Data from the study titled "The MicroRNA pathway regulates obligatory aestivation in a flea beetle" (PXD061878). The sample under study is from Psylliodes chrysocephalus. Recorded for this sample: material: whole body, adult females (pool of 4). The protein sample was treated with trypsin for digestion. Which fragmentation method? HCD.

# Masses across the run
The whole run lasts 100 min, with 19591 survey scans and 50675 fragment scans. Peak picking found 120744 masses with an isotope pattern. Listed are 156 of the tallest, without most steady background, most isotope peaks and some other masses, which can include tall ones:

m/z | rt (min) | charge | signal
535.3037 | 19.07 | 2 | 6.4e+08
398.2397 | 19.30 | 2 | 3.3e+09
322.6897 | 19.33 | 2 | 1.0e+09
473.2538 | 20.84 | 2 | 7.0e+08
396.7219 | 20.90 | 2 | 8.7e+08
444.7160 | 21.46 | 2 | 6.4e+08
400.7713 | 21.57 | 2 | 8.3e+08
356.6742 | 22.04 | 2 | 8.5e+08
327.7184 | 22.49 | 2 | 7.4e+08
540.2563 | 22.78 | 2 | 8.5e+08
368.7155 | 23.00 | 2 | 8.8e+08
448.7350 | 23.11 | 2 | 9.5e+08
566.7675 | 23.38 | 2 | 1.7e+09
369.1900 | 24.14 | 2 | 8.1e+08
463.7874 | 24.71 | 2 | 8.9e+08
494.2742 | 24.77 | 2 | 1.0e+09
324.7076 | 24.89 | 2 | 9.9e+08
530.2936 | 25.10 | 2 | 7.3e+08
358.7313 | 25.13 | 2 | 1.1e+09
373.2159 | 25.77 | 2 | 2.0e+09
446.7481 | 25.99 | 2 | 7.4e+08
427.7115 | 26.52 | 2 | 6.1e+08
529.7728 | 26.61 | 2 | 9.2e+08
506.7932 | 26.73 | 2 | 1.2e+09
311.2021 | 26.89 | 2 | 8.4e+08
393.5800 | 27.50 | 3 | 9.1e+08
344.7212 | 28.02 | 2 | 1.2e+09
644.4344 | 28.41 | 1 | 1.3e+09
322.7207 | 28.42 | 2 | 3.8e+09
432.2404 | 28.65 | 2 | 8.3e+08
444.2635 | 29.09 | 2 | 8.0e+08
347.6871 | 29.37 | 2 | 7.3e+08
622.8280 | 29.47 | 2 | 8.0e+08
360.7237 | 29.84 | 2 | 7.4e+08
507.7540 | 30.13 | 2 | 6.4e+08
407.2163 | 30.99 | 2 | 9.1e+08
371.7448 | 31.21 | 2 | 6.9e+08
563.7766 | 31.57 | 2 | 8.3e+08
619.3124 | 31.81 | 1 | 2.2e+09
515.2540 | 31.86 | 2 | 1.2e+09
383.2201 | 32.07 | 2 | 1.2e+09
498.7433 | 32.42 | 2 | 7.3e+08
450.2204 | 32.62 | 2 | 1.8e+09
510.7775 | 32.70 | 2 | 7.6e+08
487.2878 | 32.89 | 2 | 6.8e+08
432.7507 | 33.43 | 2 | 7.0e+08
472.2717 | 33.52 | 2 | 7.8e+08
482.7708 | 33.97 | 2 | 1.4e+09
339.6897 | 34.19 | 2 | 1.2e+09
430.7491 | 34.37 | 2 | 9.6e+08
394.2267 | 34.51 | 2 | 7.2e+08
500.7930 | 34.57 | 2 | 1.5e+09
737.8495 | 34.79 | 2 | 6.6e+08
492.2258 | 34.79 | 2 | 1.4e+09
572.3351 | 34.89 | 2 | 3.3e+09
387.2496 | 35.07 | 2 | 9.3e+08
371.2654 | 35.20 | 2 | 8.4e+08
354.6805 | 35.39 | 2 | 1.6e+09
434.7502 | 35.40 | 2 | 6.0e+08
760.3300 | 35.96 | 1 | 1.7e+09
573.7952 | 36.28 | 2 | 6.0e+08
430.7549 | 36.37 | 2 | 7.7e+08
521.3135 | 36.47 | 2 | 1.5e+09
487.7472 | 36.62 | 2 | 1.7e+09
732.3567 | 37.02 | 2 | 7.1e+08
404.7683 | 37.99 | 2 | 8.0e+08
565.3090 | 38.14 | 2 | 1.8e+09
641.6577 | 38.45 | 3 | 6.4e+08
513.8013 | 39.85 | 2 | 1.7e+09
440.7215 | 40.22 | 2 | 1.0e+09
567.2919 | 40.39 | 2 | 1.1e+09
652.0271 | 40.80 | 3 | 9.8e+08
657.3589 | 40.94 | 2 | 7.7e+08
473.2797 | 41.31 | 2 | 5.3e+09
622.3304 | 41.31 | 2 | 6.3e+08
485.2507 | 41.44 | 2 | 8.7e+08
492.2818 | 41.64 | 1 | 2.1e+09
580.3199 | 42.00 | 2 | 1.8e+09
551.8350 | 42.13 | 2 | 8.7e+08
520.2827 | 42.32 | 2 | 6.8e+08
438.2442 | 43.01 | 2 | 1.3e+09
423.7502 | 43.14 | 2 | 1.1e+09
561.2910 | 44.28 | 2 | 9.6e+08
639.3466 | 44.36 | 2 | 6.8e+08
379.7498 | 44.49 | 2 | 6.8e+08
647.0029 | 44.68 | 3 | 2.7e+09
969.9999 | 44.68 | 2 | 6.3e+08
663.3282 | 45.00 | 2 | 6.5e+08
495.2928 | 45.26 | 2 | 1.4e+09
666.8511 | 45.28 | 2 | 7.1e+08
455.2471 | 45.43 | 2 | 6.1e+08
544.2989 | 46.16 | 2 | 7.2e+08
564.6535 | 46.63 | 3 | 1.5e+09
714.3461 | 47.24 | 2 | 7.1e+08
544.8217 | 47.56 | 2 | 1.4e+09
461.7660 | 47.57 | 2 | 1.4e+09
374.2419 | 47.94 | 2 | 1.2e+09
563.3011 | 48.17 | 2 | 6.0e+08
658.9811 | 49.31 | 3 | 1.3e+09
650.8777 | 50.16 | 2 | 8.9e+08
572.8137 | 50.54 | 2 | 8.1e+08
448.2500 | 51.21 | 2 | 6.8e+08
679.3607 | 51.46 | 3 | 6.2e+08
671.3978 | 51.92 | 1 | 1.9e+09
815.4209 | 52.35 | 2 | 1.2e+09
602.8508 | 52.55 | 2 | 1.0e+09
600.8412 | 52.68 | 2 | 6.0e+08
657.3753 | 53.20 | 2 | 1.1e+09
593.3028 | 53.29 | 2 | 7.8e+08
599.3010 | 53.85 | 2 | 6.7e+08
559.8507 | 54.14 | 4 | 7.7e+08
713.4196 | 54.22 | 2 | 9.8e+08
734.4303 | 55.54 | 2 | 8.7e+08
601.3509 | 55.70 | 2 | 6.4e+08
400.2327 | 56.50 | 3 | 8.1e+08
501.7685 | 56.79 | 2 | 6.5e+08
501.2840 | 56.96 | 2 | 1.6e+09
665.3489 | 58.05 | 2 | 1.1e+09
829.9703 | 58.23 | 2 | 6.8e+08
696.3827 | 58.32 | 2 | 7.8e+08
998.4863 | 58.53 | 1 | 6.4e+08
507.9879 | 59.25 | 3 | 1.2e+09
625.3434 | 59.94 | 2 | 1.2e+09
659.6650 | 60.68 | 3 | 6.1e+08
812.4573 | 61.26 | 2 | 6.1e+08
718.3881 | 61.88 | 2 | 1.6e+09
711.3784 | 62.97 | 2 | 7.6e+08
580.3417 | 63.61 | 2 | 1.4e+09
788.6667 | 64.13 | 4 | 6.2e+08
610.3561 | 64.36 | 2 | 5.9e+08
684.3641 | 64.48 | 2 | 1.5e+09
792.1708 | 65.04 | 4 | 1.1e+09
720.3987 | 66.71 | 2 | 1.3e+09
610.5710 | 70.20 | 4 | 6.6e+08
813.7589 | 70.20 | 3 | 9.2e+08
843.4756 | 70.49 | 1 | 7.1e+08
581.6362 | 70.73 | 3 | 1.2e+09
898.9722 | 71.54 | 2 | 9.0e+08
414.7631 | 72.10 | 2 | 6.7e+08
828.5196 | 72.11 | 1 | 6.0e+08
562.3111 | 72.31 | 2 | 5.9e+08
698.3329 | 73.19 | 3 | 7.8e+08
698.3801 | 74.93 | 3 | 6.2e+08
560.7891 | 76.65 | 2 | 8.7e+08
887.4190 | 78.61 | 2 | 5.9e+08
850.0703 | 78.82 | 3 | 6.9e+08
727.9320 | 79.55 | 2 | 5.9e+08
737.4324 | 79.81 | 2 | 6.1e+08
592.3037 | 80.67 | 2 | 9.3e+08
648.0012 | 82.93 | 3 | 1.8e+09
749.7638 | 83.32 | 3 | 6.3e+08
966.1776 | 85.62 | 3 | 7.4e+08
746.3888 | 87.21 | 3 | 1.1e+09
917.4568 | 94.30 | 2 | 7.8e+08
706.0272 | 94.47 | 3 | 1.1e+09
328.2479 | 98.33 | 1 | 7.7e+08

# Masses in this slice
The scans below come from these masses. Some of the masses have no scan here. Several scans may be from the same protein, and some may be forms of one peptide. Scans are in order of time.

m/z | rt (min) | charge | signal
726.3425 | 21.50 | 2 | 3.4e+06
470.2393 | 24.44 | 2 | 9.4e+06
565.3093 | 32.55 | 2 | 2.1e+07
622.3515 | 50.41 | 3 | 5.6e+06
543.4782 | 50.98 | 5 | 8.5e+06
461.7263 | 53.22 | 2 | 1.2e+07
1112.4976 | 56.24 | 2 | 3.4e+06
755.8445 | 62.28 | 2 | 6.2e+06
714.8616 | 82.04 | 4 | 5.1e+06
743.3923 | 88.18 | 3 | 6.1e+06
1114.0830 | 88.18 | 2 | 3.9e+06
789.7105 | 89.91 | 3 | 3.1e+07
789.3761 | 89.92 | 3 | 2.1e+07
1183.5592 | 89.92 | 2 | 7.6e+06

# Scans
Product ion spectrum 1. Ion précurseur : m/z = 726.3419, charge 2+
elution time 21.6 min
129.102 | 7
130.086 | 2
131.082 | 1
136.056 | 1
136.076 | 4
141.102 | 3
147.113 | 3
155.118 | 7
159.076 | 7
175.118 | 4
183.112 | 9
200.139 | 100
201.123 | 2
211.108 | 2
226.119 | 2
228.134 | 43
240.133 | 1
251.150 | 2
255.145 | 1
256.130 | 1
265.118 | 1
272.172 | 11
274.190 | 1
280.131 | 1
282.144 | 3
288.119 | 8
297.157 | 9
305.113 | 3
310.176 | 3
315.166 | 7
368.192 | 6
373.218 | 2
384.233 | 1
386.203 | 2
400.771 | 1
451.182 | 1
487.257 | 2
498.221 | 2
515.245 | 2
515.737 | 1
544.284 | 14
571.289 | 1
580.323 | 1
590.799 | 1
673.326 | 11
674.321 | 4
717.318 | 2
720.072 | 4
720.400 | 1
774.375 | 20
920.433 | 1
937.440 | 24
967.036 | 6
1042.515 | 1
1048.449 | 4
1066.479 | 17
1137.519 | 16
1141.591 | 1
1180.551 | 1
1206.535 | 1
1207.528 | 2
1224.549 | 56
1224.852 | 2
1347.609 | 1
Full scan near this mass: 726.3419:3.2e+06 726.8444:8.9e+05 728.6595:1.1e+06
Interpreted peaks: y1 at 175.118, y2 at 272.172, y3 at 373.218, y4 at 487.257, y5 at 544.284, y6 at 673.326, y7 at 774.375, y8 at 937.440, y9 at 1066.479, y10 at 1137.519, y11 at 1224.549, b2 at 228.134, b3 at 315.166, b4 at 386.203, b5 at 515.245, y2-NH3 at 255.145, y11-H2O at 1206.535, y11-NH3 at 1207.528, b2-NH3 at 211.108, b3-H2O at 297.157, b4-H2O at 368.192, b5-NH3 at 498.221, a2 at 200.139, int SA-CO at 131.082, int SA at 159.076, int IS-H2O at 183.112, int IS at 201.123, int YT at 265.118, int SAE at 288.119, int SAEY at 451.182, Imm-Y at 136.076
Suggested sequence: NISAEYTEGNTPR
Confidence in the match: very strong, 99%
From: Glycogen [starch] synthase (PSYICH_LOCUS8756, A0A9P0GFC7)

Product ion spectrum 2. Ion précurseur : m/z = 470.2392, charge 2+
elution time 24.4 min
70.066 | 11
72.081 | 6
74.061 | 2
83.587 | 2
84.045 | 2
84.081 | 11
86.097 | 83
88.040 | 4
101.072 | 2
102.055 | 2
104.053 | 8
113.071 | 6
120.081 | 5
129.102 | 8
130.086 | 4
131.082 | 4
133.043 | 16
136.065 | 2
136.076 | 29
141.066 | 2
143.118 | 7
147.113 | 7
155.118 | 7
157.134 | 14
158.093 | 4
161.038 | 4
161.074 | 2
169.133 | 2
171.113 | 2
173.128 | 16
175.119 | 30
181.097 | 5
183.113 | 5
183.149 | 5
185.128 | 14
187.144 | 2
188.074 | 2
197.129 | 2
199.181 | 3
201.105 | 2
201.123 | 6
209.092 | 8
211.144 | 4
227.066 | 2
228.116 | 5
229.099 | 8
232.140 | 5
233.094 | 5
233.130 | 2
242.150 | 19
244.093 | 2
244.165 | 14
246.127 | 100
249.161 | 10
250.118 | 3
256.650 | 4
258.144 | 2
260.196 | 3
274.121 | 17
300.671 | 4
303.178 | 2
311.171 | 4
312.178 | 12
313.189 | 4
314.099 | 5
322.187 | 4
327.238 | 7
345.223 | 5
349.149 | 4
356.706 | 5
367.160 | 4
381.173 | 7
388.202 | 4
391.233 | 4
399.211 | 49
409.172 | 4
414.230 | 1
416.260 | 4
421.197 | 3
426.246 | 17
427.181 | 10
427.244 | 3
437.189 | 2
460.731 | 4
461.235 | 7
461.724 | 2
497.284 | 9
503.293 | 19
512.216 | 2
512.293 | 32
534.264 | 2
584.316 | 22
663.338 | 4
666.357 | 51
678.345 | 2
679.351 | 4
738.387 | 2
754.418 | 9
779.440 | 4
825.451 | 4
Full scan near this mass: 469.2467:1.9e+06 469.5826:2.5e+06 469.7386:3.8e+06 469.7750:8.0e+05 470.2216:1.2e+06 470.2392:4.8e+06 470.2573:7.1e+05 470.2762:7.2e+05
Interpreted peaks: y1 at 175.119, y2 at 303.178, y3 at 416.260, y4 at 503.293, y5 at 666.357, y6 at 779.440, b2 at 274.121, b3 at 437.189, y1-NH3 at 158.093, a1 at 133.043, a2 at 246.127, prec-H2O++ at 461.235, prec-NH3++ at 461.724, int SL-CO at 173.128, int SL-H2O at 183.113, int SL at 201.123, int LQ at 242.150, Imm-Q-NH3 at 84.045, Imm-L/I at 86.097, Imm-Q at 101.072, Imm-Y at 136.076
Suggested sequence: C(cam)IYSLQR
Confidence in the match: very strong, 99%
From: Glycogen [starch] synthase (PSYICH_LOCUS8756, A0A9P0GFC7)

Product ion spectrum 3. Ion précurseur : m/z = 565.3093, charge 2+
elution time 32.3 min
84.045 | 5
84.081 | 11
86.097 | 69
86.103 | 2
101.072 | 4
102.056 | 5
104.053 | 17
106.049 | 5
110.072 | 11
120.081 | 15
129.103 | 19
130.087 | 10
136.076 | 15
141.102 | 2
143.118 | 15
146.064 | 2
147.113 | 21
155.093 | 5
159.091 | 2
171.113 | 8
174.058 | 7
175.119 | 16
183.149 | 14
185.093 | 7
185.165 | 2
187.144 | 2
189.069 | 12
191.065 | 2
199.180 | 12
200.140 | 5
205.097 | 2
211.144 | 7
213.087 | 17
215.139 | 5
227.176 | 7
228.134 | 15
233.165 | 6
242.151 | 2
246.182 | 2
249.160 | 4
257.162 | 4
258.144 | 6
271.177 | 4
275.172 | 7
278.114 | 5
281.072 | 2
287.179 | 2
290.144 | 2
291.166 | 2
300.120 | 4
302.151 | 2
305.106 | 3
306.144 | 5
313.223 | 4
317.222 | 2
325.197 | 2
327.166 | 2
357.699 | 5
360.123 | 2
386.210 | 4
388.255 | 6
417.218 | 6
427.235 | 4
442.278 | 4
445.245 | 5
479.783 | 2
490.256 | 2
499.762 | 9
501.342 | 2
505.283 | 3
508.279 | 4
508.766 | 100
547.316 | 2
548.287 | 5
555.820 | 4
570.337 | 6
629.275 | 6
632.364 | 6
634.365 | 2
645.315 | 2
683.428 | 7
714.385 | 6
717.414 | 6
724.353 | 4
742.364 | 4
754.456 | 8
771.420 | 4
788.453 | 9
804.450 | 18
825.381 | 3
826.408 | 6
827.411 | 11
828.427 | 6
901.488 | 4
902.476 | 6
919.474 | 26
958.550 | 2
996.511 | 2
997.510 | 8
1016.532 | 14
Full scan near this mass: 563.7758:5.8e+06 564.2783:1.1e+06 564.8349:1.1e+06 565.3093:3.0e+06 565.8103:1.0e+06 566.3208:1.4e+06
Interpreted peaks: y1 at 147.113, y2 at 275.172, y3 at 388.255, y4 at 501.342, y6 at 717.414, y7 at 804.450, y8 at 919.474, y9 at 1016.532, y9++ at 508.766, b2 at 211.144, b6 at 629.275, b7 at 742.364, y1-H2O at 129.103, y1-NH3 at 130.087, y2-H2O at 257.162, y2-NH3 at 258.144, y9-H2O++ at 499.762, b7-H2O at 724.353, a2 at 183.149, int PD-CO at 185.093, int LL-CO at 199.180, int PD at 213.087, int LL at 227.176, int LQ at 242.151, int PDS at 300.120, Imm-E-H2O at 84.045, Imm-K-NH3 at 84.081, Imm-L/I at 86.097, Imm-Q at 101.072, Imm-E at 102.056
Suggested sequence: LPDSSELLQK
Confidence in the match: very strong, 99%
From: Glycogen [starch] synthase (PSYICH_LOCUS8756, A0A9P0GFC7)

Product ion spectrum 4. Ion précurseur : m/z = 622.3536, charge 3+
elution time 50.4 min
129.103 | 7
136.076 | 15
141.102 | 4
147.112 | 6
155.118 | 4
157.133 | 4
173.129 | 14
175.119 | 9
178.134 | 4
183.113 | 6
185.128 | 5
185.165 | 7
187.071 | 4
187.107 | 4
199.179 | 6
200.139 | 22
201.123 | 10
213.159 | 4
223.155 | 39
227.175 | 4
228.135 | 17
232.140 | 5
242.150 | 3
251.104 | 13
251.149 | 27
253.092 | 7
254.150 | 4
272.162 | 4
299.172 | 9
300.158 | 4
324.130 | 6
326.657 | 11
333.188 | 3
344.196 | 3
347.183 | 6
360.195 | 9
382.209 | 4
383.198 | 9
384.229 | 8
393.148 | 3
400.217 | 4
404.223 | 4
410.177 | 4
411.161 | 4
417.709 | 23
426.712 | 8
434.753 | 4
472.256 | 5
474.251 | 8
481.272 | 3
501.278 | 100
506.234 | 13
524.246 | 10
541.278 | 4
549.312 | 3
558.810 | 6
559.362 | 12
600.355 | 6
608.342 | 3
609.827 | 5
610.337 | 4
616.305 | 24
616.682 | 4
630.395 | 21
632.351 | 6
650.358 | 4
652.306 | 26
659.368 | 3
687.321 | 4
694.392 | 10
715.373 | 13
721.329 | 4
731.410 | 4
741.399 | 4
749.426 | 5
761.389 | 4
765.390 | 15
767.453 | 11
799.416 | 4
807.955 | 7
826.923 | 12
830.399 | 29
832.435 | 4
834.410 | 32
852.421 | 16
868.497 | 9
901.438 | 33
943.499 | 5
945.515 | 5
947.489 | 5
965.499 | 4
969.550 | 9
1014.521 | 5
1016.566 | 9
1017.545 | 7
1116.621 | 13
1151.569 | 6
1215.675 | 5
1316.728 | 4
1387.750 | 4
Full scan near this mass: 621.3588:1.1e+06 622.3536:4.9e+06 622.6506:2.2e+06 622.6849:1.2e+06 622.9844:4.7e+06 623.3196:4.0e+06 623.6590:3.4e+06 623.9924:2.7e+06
Interpreted peaks: y1 at 175.119, y2 at 232.140, y5 at 559.362, y6 at 630.395, y7 at 767.453, y7++ at 384.229, y8 at 868.497, y8++ at 434.753, y9 at 969.550, y10 at 1116.621, y10++ at 558.810, y11 at 1215.675, y11++ at 608.342, y12 at 1316.728, y13 at 1387.750, y13++ at 694.392, y15++ at 807.955, b2 at 251.149, b5 at 549.312, b6 at 650.358, b7 at 749.426, b3-H2O at 347.183, b6-H2O at 632.351, b7-H2O at 731.410, b10-NH3++ at 541.278, b11-NH3++ at 609.827, a2 at 223.155, prec-NH3+++ at 616.682, int ATV-H2O at 254.150, int ATV at 272.162, int NIA at 299.172, int NIAT at 400.217
Suggested sequence: HINIATVFTTHATLLGR
Confidence in the match: very strong, 99%
From: Glycogen [starch] synthase (PSYICH_LOCUS8756, A0A9P0GFC7)

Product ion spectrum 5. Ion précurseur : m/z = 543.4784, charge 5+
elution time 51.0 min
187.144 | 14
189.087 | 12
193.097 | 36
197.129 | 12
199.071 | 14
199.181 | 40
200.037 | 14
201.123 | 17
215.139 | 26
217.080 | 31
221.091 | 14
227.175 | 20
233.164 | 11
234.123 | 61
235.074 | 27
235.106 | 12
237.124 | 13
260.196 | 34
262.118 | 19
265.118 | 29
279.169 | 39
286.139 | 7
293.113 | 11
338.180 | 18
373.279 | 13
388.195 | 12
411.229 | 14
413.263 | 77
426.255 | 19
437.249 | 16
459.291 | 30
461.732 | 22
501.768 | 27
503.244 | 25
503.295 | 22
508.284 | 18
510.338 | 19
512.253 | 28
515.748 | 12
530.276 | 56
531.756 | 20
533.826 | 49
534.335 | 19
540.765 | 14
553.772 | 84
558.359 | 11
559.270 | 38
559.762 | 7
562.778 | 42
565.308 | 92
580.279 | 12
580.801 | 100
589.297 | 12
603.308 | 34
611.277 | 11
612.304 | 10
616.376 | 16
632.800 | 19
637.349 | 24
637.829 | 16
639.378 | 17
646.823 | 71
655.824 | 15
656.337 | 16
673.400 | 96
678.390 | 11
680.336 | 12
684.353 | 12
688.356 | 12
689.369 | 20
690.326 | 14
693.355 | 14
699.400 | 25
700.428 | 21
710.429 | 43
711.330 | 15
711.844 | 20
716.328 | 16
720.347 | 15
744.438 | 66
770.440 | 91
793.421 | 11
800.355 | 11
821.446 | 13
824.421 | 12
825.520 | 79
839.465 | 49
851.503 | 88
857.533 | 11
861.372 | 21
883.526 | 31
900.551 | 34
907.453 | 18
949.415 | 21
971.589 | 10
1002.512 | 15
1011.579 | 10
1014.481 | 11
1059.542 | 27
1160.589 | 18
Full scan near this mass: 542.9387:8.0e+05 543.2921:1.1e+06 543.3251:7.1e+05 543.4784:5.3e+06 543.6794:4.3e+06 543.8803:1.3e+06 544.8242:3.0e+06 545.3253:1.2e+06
Interpreted peaks: y2 at 260.196, y3 at 373.279, y3++ at 187.144, y4 at 510.338, y5 at 639.378, y6 at 710.429, y7 at 839.465, y8 at 1002.512, y8++ at 501.768, y9 at 1059.542, y9++ at 530.276, y10 at 1160.589, y10++ at 580.801, y11++ at 637.349, b7 at 688.356, b8++ at 388.195, b9++ at 461.732, b10++ at 512.253, b11++ at 562.778, b12++ at 612.304, b13++ at 655.824, b14++ at 720.347, y7-H2O at 821.446, y7-H2O++ at 411.229, y12-NH3++ at 693.355, b10-H2O++ at 503.244, b11-H2O++ at 553.772, b12-H2O++ at 603.308, b13-H2O++ at 646.823, int SHL at 338.180
Suggested sequence: AASHLAHSFTTVSEITGYEAEHLLK at M+1
Confidence in the match: very strong, 99%
From: Glycogen [starch] synthase (PSYICH_LOCUS8756, A0A9P0GFC7)

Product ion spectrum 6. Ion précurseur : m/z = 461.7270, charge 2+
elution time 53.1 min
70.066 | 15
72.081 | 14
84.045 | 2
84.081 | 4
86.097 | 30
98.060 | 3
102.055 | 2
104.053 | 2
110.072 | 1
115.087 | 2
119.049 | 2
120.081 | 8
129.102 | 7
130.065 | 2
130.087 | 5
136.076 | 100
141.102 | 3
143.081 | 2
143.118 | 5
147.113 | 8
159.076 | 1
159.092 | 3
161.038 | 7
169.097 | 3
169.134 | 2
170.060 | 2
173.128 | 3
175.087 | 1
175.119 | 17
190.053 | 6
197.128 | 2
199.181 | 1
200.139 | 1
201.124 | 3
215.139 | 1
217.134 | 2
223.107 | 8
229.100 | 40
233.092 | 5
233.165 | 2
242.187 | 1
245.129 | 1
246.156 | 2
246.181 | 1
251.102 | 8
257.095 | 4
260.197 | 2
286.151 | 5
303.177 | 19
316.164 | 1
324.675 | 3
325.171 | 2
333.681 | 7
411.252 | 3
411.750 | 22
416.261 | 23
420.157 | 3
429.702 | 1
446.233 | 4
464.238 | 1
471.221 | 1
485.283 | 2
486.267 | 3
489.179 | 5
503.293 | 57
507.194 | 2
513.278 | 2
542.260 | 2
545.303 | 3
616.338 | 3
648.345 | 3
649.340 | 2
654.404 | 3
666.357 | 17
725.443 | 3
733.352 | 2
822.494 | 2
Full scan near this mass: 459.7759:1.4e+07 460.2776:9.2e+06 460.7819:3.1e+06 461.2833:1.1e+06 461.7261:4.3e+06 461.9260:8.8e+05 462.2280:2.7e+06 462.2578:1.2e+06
Relative to scan 2, this peptide measures about 17.02 Da lighter. Shared peaks include scan 2's y1, y2, y3, y4 and y5. Moved by the same mass: that scan's b2 to 257.095, b3 to 420.157.
Interpreted peaks: y1 at 175.119, y2 at 303.177, y3 at 416.261, y4 at 503.293, y5 at 666.357, y5++ at 333.681, b2 at 257.095, b3 at 420.157, b4 at 507.194, y2-NH3 at 286.151, y4-H2O at 485.283, y4-NH3 at 486.267, y5-H2O at 648.345, y5-H2O++ at 324.675, y5-NH3++ at 325.171, b4-H2O at 489.179, a2 at 229.100, int SL-CO at 173.128, int SL at 201.124, int YS-CO at 223.107, int YS-H2O at 233.092, int YS at 251.102, Imm-Q-NH3 at 84.045, Imm-L/I at 86.097, Imm-Y at 136.076
Suggested sequence: C(pyrocam)IYSLQR
Confidence in the match: moderate, 75%
From: Glycogen [starch] synthase (PSYICH_LOCUS8756, A0A9P0GFC7), if the peptide is right

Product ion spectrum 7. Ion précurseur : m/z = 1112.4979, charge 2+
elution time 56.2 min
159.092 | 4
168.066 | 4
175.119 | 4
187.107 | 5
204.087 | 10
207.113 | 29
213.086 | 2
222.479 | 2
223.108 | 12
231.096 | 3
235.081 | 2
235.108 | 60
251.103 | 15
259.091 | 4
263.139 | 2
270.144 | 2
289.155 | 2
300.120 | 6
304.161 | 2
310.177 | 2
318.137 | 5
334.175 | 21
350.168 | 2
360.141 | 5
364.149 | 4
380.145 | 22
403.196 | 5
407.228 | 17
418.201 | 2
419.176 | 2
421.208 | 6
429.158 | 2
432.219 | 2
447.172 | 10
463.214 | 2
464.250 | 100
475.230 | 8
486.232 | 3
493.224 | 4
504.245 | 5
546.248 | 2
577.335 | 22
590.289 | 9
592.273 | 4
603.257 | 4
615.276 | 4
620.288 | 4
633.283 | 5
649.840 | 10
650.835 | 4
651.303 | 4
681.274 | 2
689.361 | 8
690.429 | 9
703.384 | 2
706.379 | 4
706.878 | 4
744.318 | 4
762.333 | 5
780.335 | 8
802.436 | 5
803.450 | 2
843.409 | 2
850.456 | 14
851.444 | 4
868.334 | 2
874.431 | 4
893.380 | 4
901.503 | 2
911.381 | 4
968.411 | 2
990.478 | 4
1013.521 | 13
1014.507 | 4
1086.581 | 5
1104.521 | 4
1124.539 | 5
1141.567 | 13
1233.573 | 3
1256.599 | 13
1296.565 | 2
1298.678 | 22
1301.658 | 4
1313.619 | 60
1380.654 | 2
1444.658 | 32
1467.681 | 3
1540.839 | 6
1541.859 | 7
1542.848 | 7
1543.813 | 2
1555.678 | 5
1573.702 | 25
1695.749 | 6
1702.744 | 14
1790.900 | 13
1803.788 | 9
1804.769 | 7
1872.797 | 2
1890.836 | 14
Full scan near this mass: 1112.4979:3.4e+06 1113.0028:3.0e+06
Interpreted peaks: y2 at 310.177, y3 at 407.228, y4 at 464.250, y5 at 577.335, y7 at 850.456, y8 at 1013.521, y9 at 1141.567, y10 at 1256.599, y11 at 1313.619, y12 at 1444.658, y13 at 1573.702, y14 at 1702.744, y15 at 1803.788, y16 at 1890.836, b2 at 235.108, b3 at 334.175, b4 at 421.208, b6 at 651.303, b7 at 780.335, b8 at 911.381, b9 at 968.411, y9-NH3 at 1124.539, y10-NH3++ at 620.288, y13-H2O at 1555.678, y16-H2O at 1872.797, b4-H2O at 403.196, b5-H2O at 504.245, b6-H2O at 633.283, b7-H2O at 762.333, b8-H2O at 893.380, a2 at 207.113, int VS at 187.107, int TE-H2O at 213.086, int TE at 231.096, int EE at 259.091, int YV at 263.139, int YVS at 350.168, int TEE at 360.141, int STEE at 447.172
Suggested sequence: AYVSTEEMGDQYC(cam)LIGPYK
Confidence in the match: very strong, 99%
From: Glycogen [starch] synthase (PSYICH_LOCUS8756, A0A9P0GFC7)

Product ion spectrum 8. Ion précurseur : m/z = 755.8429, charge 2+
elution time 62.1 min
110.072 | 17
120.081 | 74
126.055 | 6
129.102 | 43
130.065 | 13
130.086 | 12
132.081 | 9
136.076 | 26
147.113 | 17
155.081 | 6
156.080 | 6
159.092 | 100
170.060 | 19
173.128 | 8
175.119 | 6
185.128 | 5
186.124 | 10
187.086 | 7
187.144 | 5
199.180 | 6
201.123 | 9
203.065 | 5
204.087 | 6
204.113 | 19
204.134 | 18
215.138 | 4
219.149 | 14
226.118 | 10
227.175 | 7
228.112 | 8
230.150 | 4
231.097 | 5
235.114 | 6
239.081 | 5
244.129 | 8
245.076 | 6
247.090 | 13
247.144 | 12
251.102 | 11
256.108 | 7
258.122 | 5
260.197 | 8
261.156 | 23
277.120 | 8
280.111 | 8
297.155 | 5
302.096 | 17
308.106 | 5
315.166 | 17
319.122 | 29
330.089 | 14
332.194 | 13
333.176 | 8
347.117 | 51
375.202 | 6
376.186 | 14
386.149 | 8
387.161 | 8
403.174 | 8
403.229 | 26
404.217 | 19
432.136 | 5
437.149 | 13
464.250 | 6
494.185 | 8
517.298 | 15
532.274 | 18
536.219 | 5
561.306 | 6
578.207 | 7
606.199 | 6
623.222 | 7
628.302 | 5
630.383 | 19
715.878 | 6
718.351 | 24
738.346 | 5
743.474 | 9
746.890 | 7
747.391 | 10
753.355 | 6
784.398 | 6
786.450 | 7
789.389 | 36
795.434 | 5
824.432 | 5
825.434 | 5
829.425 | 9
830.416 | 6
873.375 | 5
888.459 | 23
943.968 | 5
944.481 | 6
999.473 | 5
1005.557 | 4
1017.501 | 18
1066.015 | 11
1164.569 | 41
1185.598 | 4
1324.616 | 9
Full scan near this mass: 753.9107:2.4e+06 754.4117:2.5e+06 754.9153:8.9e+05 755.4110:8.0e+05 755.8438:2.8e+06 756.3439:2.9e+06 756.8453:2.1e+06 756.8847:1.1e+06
Interpreted peaks: y1 at 147.113, y2 at 261.156, y3 at 332.194, y4 at 403.229, y5 at 532.274, y6 at 718.351, y7 at 789.389, y8 at 888.459, y9 at 1017.501, y10 at 1164.569, b2 at 347.117, b3 at 494.185, b4 at 623.222, y1-H2O at 129.102, y1-NH3 at 130.086, y2-NH3 at 244.129, y3-NH3 at 315.166, a2 at 319.122, int AW at 258.122, int FE at 277.120, int C(cam)F-CO at 280.111, int C(cam)F at 308.106, int FEV at 376.186, int C(cam)FE at 437.149, int C(cam)FEV at 536.219, Imm-F at 120.081, Imm-W at 159.092
Suggested sequence: WC(cam)FEVAWEAANK
Confidence in the match: very strong, 99%
From: Glycogen [starch] synthase (PSYICH_LOCUS8756, A0A9P0GFC7)

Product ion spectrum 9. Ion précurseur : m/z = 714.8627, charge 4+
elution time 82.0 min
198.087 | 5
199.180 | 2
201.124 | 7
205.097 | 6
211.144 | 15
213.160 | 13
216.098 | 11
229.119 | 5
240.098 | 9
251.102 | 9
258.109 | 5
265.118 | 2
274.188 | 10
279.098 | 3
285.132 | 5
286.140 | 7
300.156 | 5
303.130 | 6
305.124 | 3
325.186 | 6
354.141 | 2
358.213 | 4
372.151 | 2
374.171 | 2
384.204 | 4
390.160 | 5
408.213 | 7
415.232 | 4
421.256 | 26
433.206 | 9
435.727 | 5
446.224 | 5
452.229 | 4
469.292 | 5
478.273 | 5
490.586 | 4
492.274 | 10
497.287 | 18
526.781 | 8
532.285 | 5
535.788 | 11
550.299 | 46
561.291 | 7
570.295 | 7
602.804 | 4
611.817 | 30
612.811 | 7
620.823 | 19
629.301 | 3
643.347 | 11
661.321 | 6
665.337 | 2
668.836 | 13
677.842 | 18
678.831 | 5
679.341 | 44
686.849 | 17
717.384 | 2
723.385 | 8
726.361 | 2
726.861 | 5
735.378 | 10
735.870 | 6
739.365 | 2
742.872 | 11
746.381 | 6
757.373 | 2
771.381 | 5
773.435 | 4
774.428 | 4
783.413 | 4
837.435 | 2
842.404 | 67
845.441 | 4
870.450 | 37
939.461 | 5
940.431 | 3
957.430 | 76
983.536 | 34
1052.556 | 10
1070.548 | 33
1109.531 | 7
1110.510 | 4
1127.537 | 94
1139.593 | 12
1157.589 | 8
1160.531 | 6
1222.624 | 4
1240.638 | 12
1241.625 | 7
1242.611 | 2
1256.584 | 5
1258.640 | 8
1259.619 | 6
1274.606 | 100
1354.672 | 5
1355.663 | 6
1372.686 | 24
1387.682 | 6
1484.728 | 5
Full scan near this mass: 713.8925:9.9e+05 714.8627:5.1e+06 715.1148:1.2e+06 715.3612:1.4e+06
Interpreted peaks: y2 at 274.188, y3 at 421.256, y4 at 550.299, y5 at 679.341, y6 at 842.404, y7 at 957.430, y9 at 1127.537, y10 at 1274.606, y11 at 1387.682, y12 at 1484.728, y12++ at 742.872, b2 at 213.160, b4 at 497.287, b6 at 723.385, b7 at 870.450, b7++ at 435.727, b8 at 983.536, b8++ at 492.274, b9++ at 535.788, b10 at 1157.589, b11 at 1258.640, b12 at 1372.686, b12++ at 686.849, b13++ at 735.378, y4-H2O at 532.285, y9-H2O at 1109.531, y9-NH3 at 1110.510, y10-H2O at 1256.584, b9-H2O at 1052.556, b9-H2O++ at 526.781, b10-H2O at 1139.593, b10-H2O++ at 570.295, b11-H2O at 1240.638, b11-H2O++ at 620.823, b12-H2O at 1354.672, b12-NH3 at 1355.663, b12-H2O++ at 677.842, b13-H2O++ at 726.361, b13-NH3++ at 726.861, b14-NH3++ at 783.413, a4 at 469.292, int TN-H2O at 198.087, int LS at 201.124, int FG at 205.097, int PL at 211.144, int TN at 216.098, int LD at 229.119, int DY-CO at 251.102, int DY at 279.098, int FH at 285.132, int GLD at 286.140, int STN at 303.130, int NPL at 325.186, int PLF at 358.213, int PEF at 374.171, int VFH at 384.204, int SSTN at 390.160, int PLFG at 415.232, int FGLD at 433.206, int PLFGLD at 643.347, int PEFLSS at 661.321
Suggested sequence: IVFHPEFLSSTNPLFGLDYEEFVR
Confidence in the match: very strong, 99%
From: Glycogen [starch] synthase (PSYICH_LOCUS8756, A0A9P0GFC7)

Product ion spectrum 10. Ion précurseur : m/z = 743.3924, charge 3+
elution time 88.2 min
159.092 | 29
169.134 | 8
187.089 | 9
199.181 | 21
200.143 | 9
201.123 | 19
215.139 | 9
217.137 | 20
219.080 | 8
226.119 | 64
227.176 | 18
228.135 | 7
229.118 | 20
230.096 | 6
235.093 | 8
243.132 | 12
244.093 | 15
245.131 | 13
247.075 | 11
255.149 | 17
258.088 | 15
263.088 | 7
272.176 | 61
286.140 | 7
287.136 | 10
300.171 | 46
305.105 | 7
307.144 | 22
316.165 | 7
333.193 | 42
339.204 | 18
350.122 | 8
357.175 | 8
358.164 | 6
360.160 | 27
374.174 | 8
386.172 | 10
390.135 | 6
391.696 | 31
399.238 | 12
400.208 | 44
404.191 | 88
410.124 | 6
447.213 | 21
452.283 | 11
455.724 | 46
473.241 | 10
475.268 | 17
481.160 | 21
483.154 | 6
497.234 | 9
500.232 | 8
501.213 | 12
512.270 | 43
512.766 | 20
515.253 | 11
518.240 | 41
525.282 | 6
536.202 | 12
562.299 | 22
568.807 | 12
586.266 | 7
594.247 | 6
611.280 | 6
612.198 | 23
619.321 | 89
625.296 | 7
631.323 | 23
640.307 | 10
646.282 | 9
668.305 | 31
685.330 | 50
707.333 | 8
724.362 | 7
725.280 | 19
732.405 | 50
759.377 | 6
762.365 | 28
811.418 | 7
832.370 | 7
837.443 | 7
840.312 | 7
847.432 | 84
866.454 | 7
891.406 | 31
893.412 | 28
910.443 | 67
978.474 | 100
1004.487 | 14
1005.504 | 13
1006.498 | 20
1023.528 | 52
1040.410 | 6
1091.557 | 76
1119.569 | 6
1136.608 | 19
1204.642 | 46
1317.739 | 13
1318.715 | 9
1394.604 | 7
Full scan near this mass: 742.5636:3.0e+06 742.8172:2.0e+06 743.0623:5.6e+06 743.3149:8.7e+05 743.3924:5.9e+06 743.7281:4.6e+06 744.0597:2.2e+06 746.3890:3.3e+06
Interpreted peaks: y2 at 333.193, y4 at 475.268, y5 at 562.299, y6 at 619.321, y7 at 732.405, y8 at 847.432, y9 at 978.474, y10 at 1091.557, y11 at 1204.642, b2 at 300.171, b3 at 399.238, b6 at 685.330, b8 at 910.443, b9 at 1023.528, b10 at 1136.608, y2-NH3 at 316.165, b6-NH3 at 668.305, b8-NH3 at 893.412, b9-NH3 at 1006.498, a2 at 272.176, int II-CO at 199.181, int DI-CO at 201.123, int LM-CO at 217.137, int MD-CO at 219.080, int PQ at 226.119, int II at 227.176, int DI at 229.118, int LM at 245.131, int MD at 247.075, int DIG at 286.140, int GSAA at 287.136, int PQI at 339.204, int LMD at 360.160, int ILMD at 473.241, Imm-W at 159.092
Suggested sequence: WLVDGNPQIILMDIGSAAWK at M+1
Confidence in the match: very strong, 99%
From: Glycogen [starch] synthase (PSYICH_LOCUS8756, A0A9P0GFC7)

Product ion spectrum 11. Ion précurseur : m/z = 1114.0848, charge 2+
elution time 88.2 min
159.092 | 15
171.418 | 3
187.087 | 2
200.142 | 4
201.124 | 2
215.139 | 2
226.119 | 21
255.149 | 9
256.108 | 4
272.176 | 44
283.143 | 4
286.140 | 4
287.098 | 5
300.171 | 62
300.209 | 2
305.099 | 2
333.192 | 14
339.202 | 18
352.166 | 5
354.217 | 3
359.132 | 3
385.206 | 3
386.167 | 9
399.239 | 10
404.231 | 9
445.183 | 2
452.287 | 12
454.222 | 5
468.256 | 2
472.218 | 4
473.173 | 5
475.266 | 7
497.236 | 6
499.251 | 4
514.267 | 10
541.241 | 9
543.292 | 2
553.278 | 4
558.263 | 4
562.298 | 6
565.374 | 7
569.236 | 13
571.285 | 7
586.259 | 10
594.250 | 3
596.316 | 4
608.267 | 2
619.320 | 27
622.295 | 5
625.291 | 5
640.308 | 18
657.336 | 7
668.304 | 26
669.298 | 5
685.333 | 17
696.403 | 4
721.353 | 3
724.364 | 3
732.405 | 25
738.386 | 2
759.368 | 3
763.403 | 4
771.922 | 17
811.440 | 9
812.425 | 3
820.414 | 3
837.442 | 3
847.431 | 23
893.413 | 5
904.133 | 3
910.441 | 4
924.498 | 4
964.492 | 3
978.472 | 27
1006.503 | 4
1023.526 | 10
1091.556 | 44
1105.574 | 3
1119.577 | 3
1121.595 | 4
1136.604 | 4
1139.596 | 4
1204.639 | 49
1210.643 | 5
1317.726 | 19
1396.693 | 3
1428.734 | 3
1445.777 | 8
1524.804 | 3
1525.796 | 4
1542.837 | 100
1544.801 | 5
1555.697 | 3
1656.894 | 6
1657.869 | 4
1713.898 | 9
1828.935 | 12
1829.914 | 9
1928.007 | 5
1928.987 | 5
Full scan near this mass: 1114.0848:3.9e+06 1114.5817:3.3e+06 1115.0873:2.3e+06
Interpreted peaks: y2 at 333.192, y3 at 404.231, y4 at 475.266, y5 at 562.298, y6 at 619.320, y7 at 732.405, y8 at 847.431, y9 at 978.472, y10 at 1091.556, y11 at 1204.639, y12 at 1317.726, y13 at 1445.777, y14 at 1542.837, y14++ at 771.922, y16 at 1713.898, y17 at 1828.935, y18 at 1928.007, y18++ at 964.492, b2 at 300.171, b3 at 399.239, b4 at 514.267, b5 at 571.285, b6 at 685.333, b8 at 910.441, b9 at 1023.526, b10 at 1136.604, y14-NH3 at 1525.796, y14-NH3++ at 763.403, b5-H2O at 553.278, b6-NH3 at 668.304, b8-NH3 at 893.413, b9-NH3 at 1006.503, b10-NH3 at 1119.577, a2 at 272.176, a5 at 543.292, a6 at 657.336, prec-NH3++ at 1105.574, int PQ at 226.119, int DIG at 286.140, int DGN at 287.098, int PQI at 339.202, int LVDG at 385.206, int VDGN at 386.167, int PQII at 452.287, int PQIIL at 565.374, Imm-W at 159.092
Suggested sequence: WLVDGNPQIILMDIGSAAWK
Confidence in the match: very strong, 99%
From: Glycogen [starch] synthase (PSYICH_LOCUS8756, A0A9P0GFC7)

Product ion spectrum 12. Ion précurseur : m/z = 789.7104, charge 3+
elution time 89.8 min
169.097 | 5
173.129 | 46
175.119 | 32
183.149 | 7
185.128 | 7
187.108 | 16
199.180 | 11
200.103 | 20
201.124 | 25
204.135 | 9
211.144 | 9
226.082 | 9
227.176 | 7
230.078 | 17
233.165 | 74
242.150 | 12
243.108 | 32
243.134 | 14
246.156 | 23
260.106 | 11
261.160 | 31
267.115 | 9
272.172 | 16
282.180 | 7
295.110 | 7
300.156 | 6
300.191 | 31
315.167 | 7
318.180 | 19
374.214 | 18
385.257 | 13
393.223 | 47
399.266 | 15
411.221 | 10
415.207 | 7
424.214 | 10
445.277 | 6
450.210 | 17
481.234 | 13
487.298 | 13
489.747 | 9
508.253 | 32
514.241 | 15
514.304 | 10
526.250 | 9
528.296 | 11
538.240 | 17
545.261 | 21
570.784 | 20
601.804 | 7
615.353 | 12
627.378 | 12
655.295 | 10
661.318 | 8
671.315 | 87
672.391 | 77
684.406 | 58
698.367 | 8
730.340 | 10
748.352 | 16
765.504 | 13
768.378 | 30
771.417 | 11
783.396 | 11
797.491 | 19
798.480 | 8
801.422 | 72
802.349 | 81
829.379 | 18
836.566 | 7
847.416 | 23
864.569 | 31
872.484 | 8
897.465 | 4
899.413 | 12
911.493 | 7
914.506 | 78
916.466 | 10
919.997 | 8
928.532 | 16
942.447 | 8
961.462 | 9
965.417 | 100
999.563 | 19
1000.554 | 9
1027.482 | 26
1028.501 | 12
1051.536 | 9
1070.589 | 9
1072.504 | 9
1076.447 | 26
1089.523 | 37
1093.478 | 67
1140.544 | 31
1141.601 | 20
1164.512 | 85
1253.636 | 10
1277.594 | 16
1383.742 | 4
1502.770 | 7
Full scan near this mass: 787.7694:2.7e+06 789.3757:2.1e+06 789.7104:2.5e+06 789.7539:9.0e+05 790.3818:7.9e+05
Interpreted peaks: y1 at 175.119, y2 at 246.156, y3 at 393.223, y4 at 508.253, y5 at 671.315, y6 at 802.349, y7 at 965.417, y8 at 1093.478, y9 at 1164.512, y10 at 1277.594, b2 at 261.160, b3 at 318.180, b6 at 661.318, b7 at 748.352, b8 at 847.416, b9 at 961.462, b10 at 1089.523, y8-NH3 at 1076.447, y8-H2O++ at 538.240, b7-H2O at 730.340, b10-NH3 at 1072.504, a2 at 233.165, int SV-H2O at 169.097, int LA at 185.128, int SV at 187.108, int AQ at 200.103, int QL at 242.150, int NQ at 243.108, int YM-CO at 267.115, int YM at 295.110
Suggested sequence: FIGLDDSVNQLAQYMYDFAR at M+1
Confidence in the match: very strong, 99%
From: Glycogen [starch] synthase (PSYICH_LOCUS8756, A0A9P0GFC7)

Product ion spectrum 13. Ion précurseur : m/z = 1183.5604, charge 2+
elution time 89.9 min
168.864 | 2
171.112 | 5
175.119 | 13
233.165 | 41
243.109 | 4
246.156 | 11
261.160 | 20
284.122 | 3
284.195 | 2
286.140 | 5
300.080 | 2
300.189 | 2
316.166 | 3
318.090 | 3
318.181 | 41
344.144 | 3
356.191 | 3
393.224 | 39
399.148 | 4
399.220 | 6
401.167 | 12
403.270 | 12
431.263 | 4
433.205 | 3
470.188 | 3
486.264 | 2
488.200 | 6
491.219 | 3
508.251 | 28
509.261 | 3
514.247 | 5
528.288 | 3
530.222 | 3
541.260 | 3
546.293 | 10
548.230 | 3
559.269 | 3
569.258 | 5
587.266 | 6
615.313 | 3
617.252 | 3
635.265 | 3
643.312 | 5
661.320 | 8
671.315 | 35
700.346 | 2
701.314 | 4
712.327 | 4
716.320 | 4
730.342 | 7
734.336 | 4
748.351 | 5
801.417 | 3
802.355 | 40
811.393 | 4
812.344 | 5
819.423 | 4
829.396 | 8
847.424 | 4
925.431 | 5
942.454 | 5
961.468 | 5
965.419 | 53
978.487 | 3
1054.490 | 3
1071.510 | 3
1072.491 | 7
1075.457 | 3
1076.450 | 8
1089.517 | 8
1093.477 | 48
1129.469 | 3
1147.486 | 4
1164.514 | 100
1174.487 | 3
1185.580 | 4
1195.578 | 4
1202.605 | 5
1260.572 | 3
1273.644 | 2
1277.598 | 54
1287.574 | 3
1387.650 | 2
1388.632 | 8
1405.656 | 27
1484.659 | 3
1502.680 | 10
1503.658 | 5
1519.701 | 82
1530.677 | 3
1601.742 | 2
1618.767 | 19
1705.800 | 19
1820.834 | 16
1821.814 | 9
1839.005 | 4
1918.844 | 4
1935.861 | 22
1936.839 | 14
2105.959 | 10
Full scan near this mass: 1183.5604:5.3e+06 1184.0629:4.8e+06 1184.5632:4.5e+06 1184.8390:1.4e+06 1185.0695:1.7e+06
Interpreted peaks: y1 at 175.119, y2 at 246.156, y3 at 393.224, y4 at 508.251, y5 at 671.315, y6 at 802.355, y7 at 965.419, y8 at 1093.477, y9 at 1164.514, y10 at 1277.598, y11 at 1405.656, y12 at 1519.701, y13 at 1618.767, y14 at 1705.800, y15 at 1820.834, y16 at 1935.861, y18 at 2105.959, b2 at 261.160, b3 at 318.181, b4 at 431.263, b5 at 546.293, b6 at 661.320, b7 at 748.351, b8 at 847.424, b9 at 961.468, b10 at 1089.517, b11 at 1202.605, b12 at 1273.644, y8-H2O at 1075.457, y8-NH3 at 1076.450, y9-NH3 at 1147.486, y10-NH3 at 1260.572, y11-H2O at 1387.650, y11-NH3 at 1388.632, y12-NH3 at 1502.680, y13-NH3 at 1601.742, b6-H2O at 643.312, b7-H2O at 730.342, b10-H2O at 1071.510, b10-NH3 at 1072.491, b11-NH3 at 1185.580, a2 at 233.165, a4 at 403.270, a8 at 819.423, int IG at 171.112, int NQ at 243.109, int IGL at 284.195, int GLD at 286.140, int DDS-H2O at 300.080, int DDS at 318.090, int LDD at 344.144, int NQL at 356.191, int IGLD at 399.220, int GLDD at 401.167
Suggested sequence: FIGLDDSVNQLAQYMYDFAR
Confidence in the match: very strong, 99%
From: Glycogen [starch] synthase (PSYICH_LOCUS8756, A0A9P0GFC7)

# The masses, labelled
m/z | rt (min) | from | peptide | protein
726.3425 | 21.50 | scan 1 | NISAEYTEGNTPR | Glycogen [starch] synthase (A0A9P0GFC7)
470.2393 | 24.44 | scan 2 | C(cam)IYSLQR | Glycogen [starch] synthase (A0A9P0GFC7)
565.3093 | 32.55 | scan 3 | LPDSSELLQK | Glycogen [starch] synthase (A0A9P0GFC7)
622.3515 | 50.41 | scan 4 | HINIATVFTTHATLLGR | Glycogen [starch] synthase (A0A9P0GFC7)
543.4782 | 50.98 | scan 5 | AASHLAHSFTTVSEITGYEAEHLLK at M+1 | Glycogen [starch] synthase (A0A9P0GFC7)
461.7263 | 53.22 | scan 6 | C(pyrocam)IYSLQR (uncertain) | Glycogen [starch] synthase (A0A9P0GFC7), if the peptide is right
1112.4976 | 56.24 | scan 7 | AYVSTEEMGDQYC(cam)LIGPYK | Glycogen [starch] synthase (A0A9P0GFC7)
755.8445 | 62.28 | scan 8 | WC(cam)FEVAWEAANK | Glycogen [starch] synthase (A0A9P0GFC7)
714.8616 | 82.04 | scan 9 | IVFHPEFLSSTNPLFGLDYEEFVR | Glycogen [starch] synthase (A0A9P0GFC7)
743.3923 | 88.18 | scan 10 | WLVDGNPQIILMDIGSAAWK at M+1 | Glycogen [starch] synthase (A0A9P0GFC7)
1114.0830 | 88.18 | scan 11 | WLVDGNPQIILMDIGSAAWK | Glycogen [starch] synthase (A0A9P0GFC7)
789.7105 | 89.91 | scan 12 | FIGLDDSVNQLAQYMYDFAR at M+1 | Glycogen [starch] synthase (A0A9P0GFC7)
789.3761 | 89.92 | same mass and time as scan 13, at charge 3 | FIGLDDSVNQLAQYMYDFAR | Glycogen [starch] synthase (A0A9P0GFC7)
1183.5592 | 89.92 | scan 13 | FIGLDDSVNQLAQYMYDFAR | Glycogen [starch] synthase (A0A9P0GFC7)

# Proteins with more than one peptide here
- Scans 1, 2, 3, 4, 5, 7, 8, 9, 10, 11, 12 and 13: 10 peptides of Glycogen [starch] synthase (PSYICH_LOCUS8756, A0A9P0GFC7). These scans cover residues 35-46, 58-76, 113-132, 174-186, 207-223, 259-283, 425-434, 443-449, 487-510 and 569-588 of its 690 residues. Scan 6 may belong here too.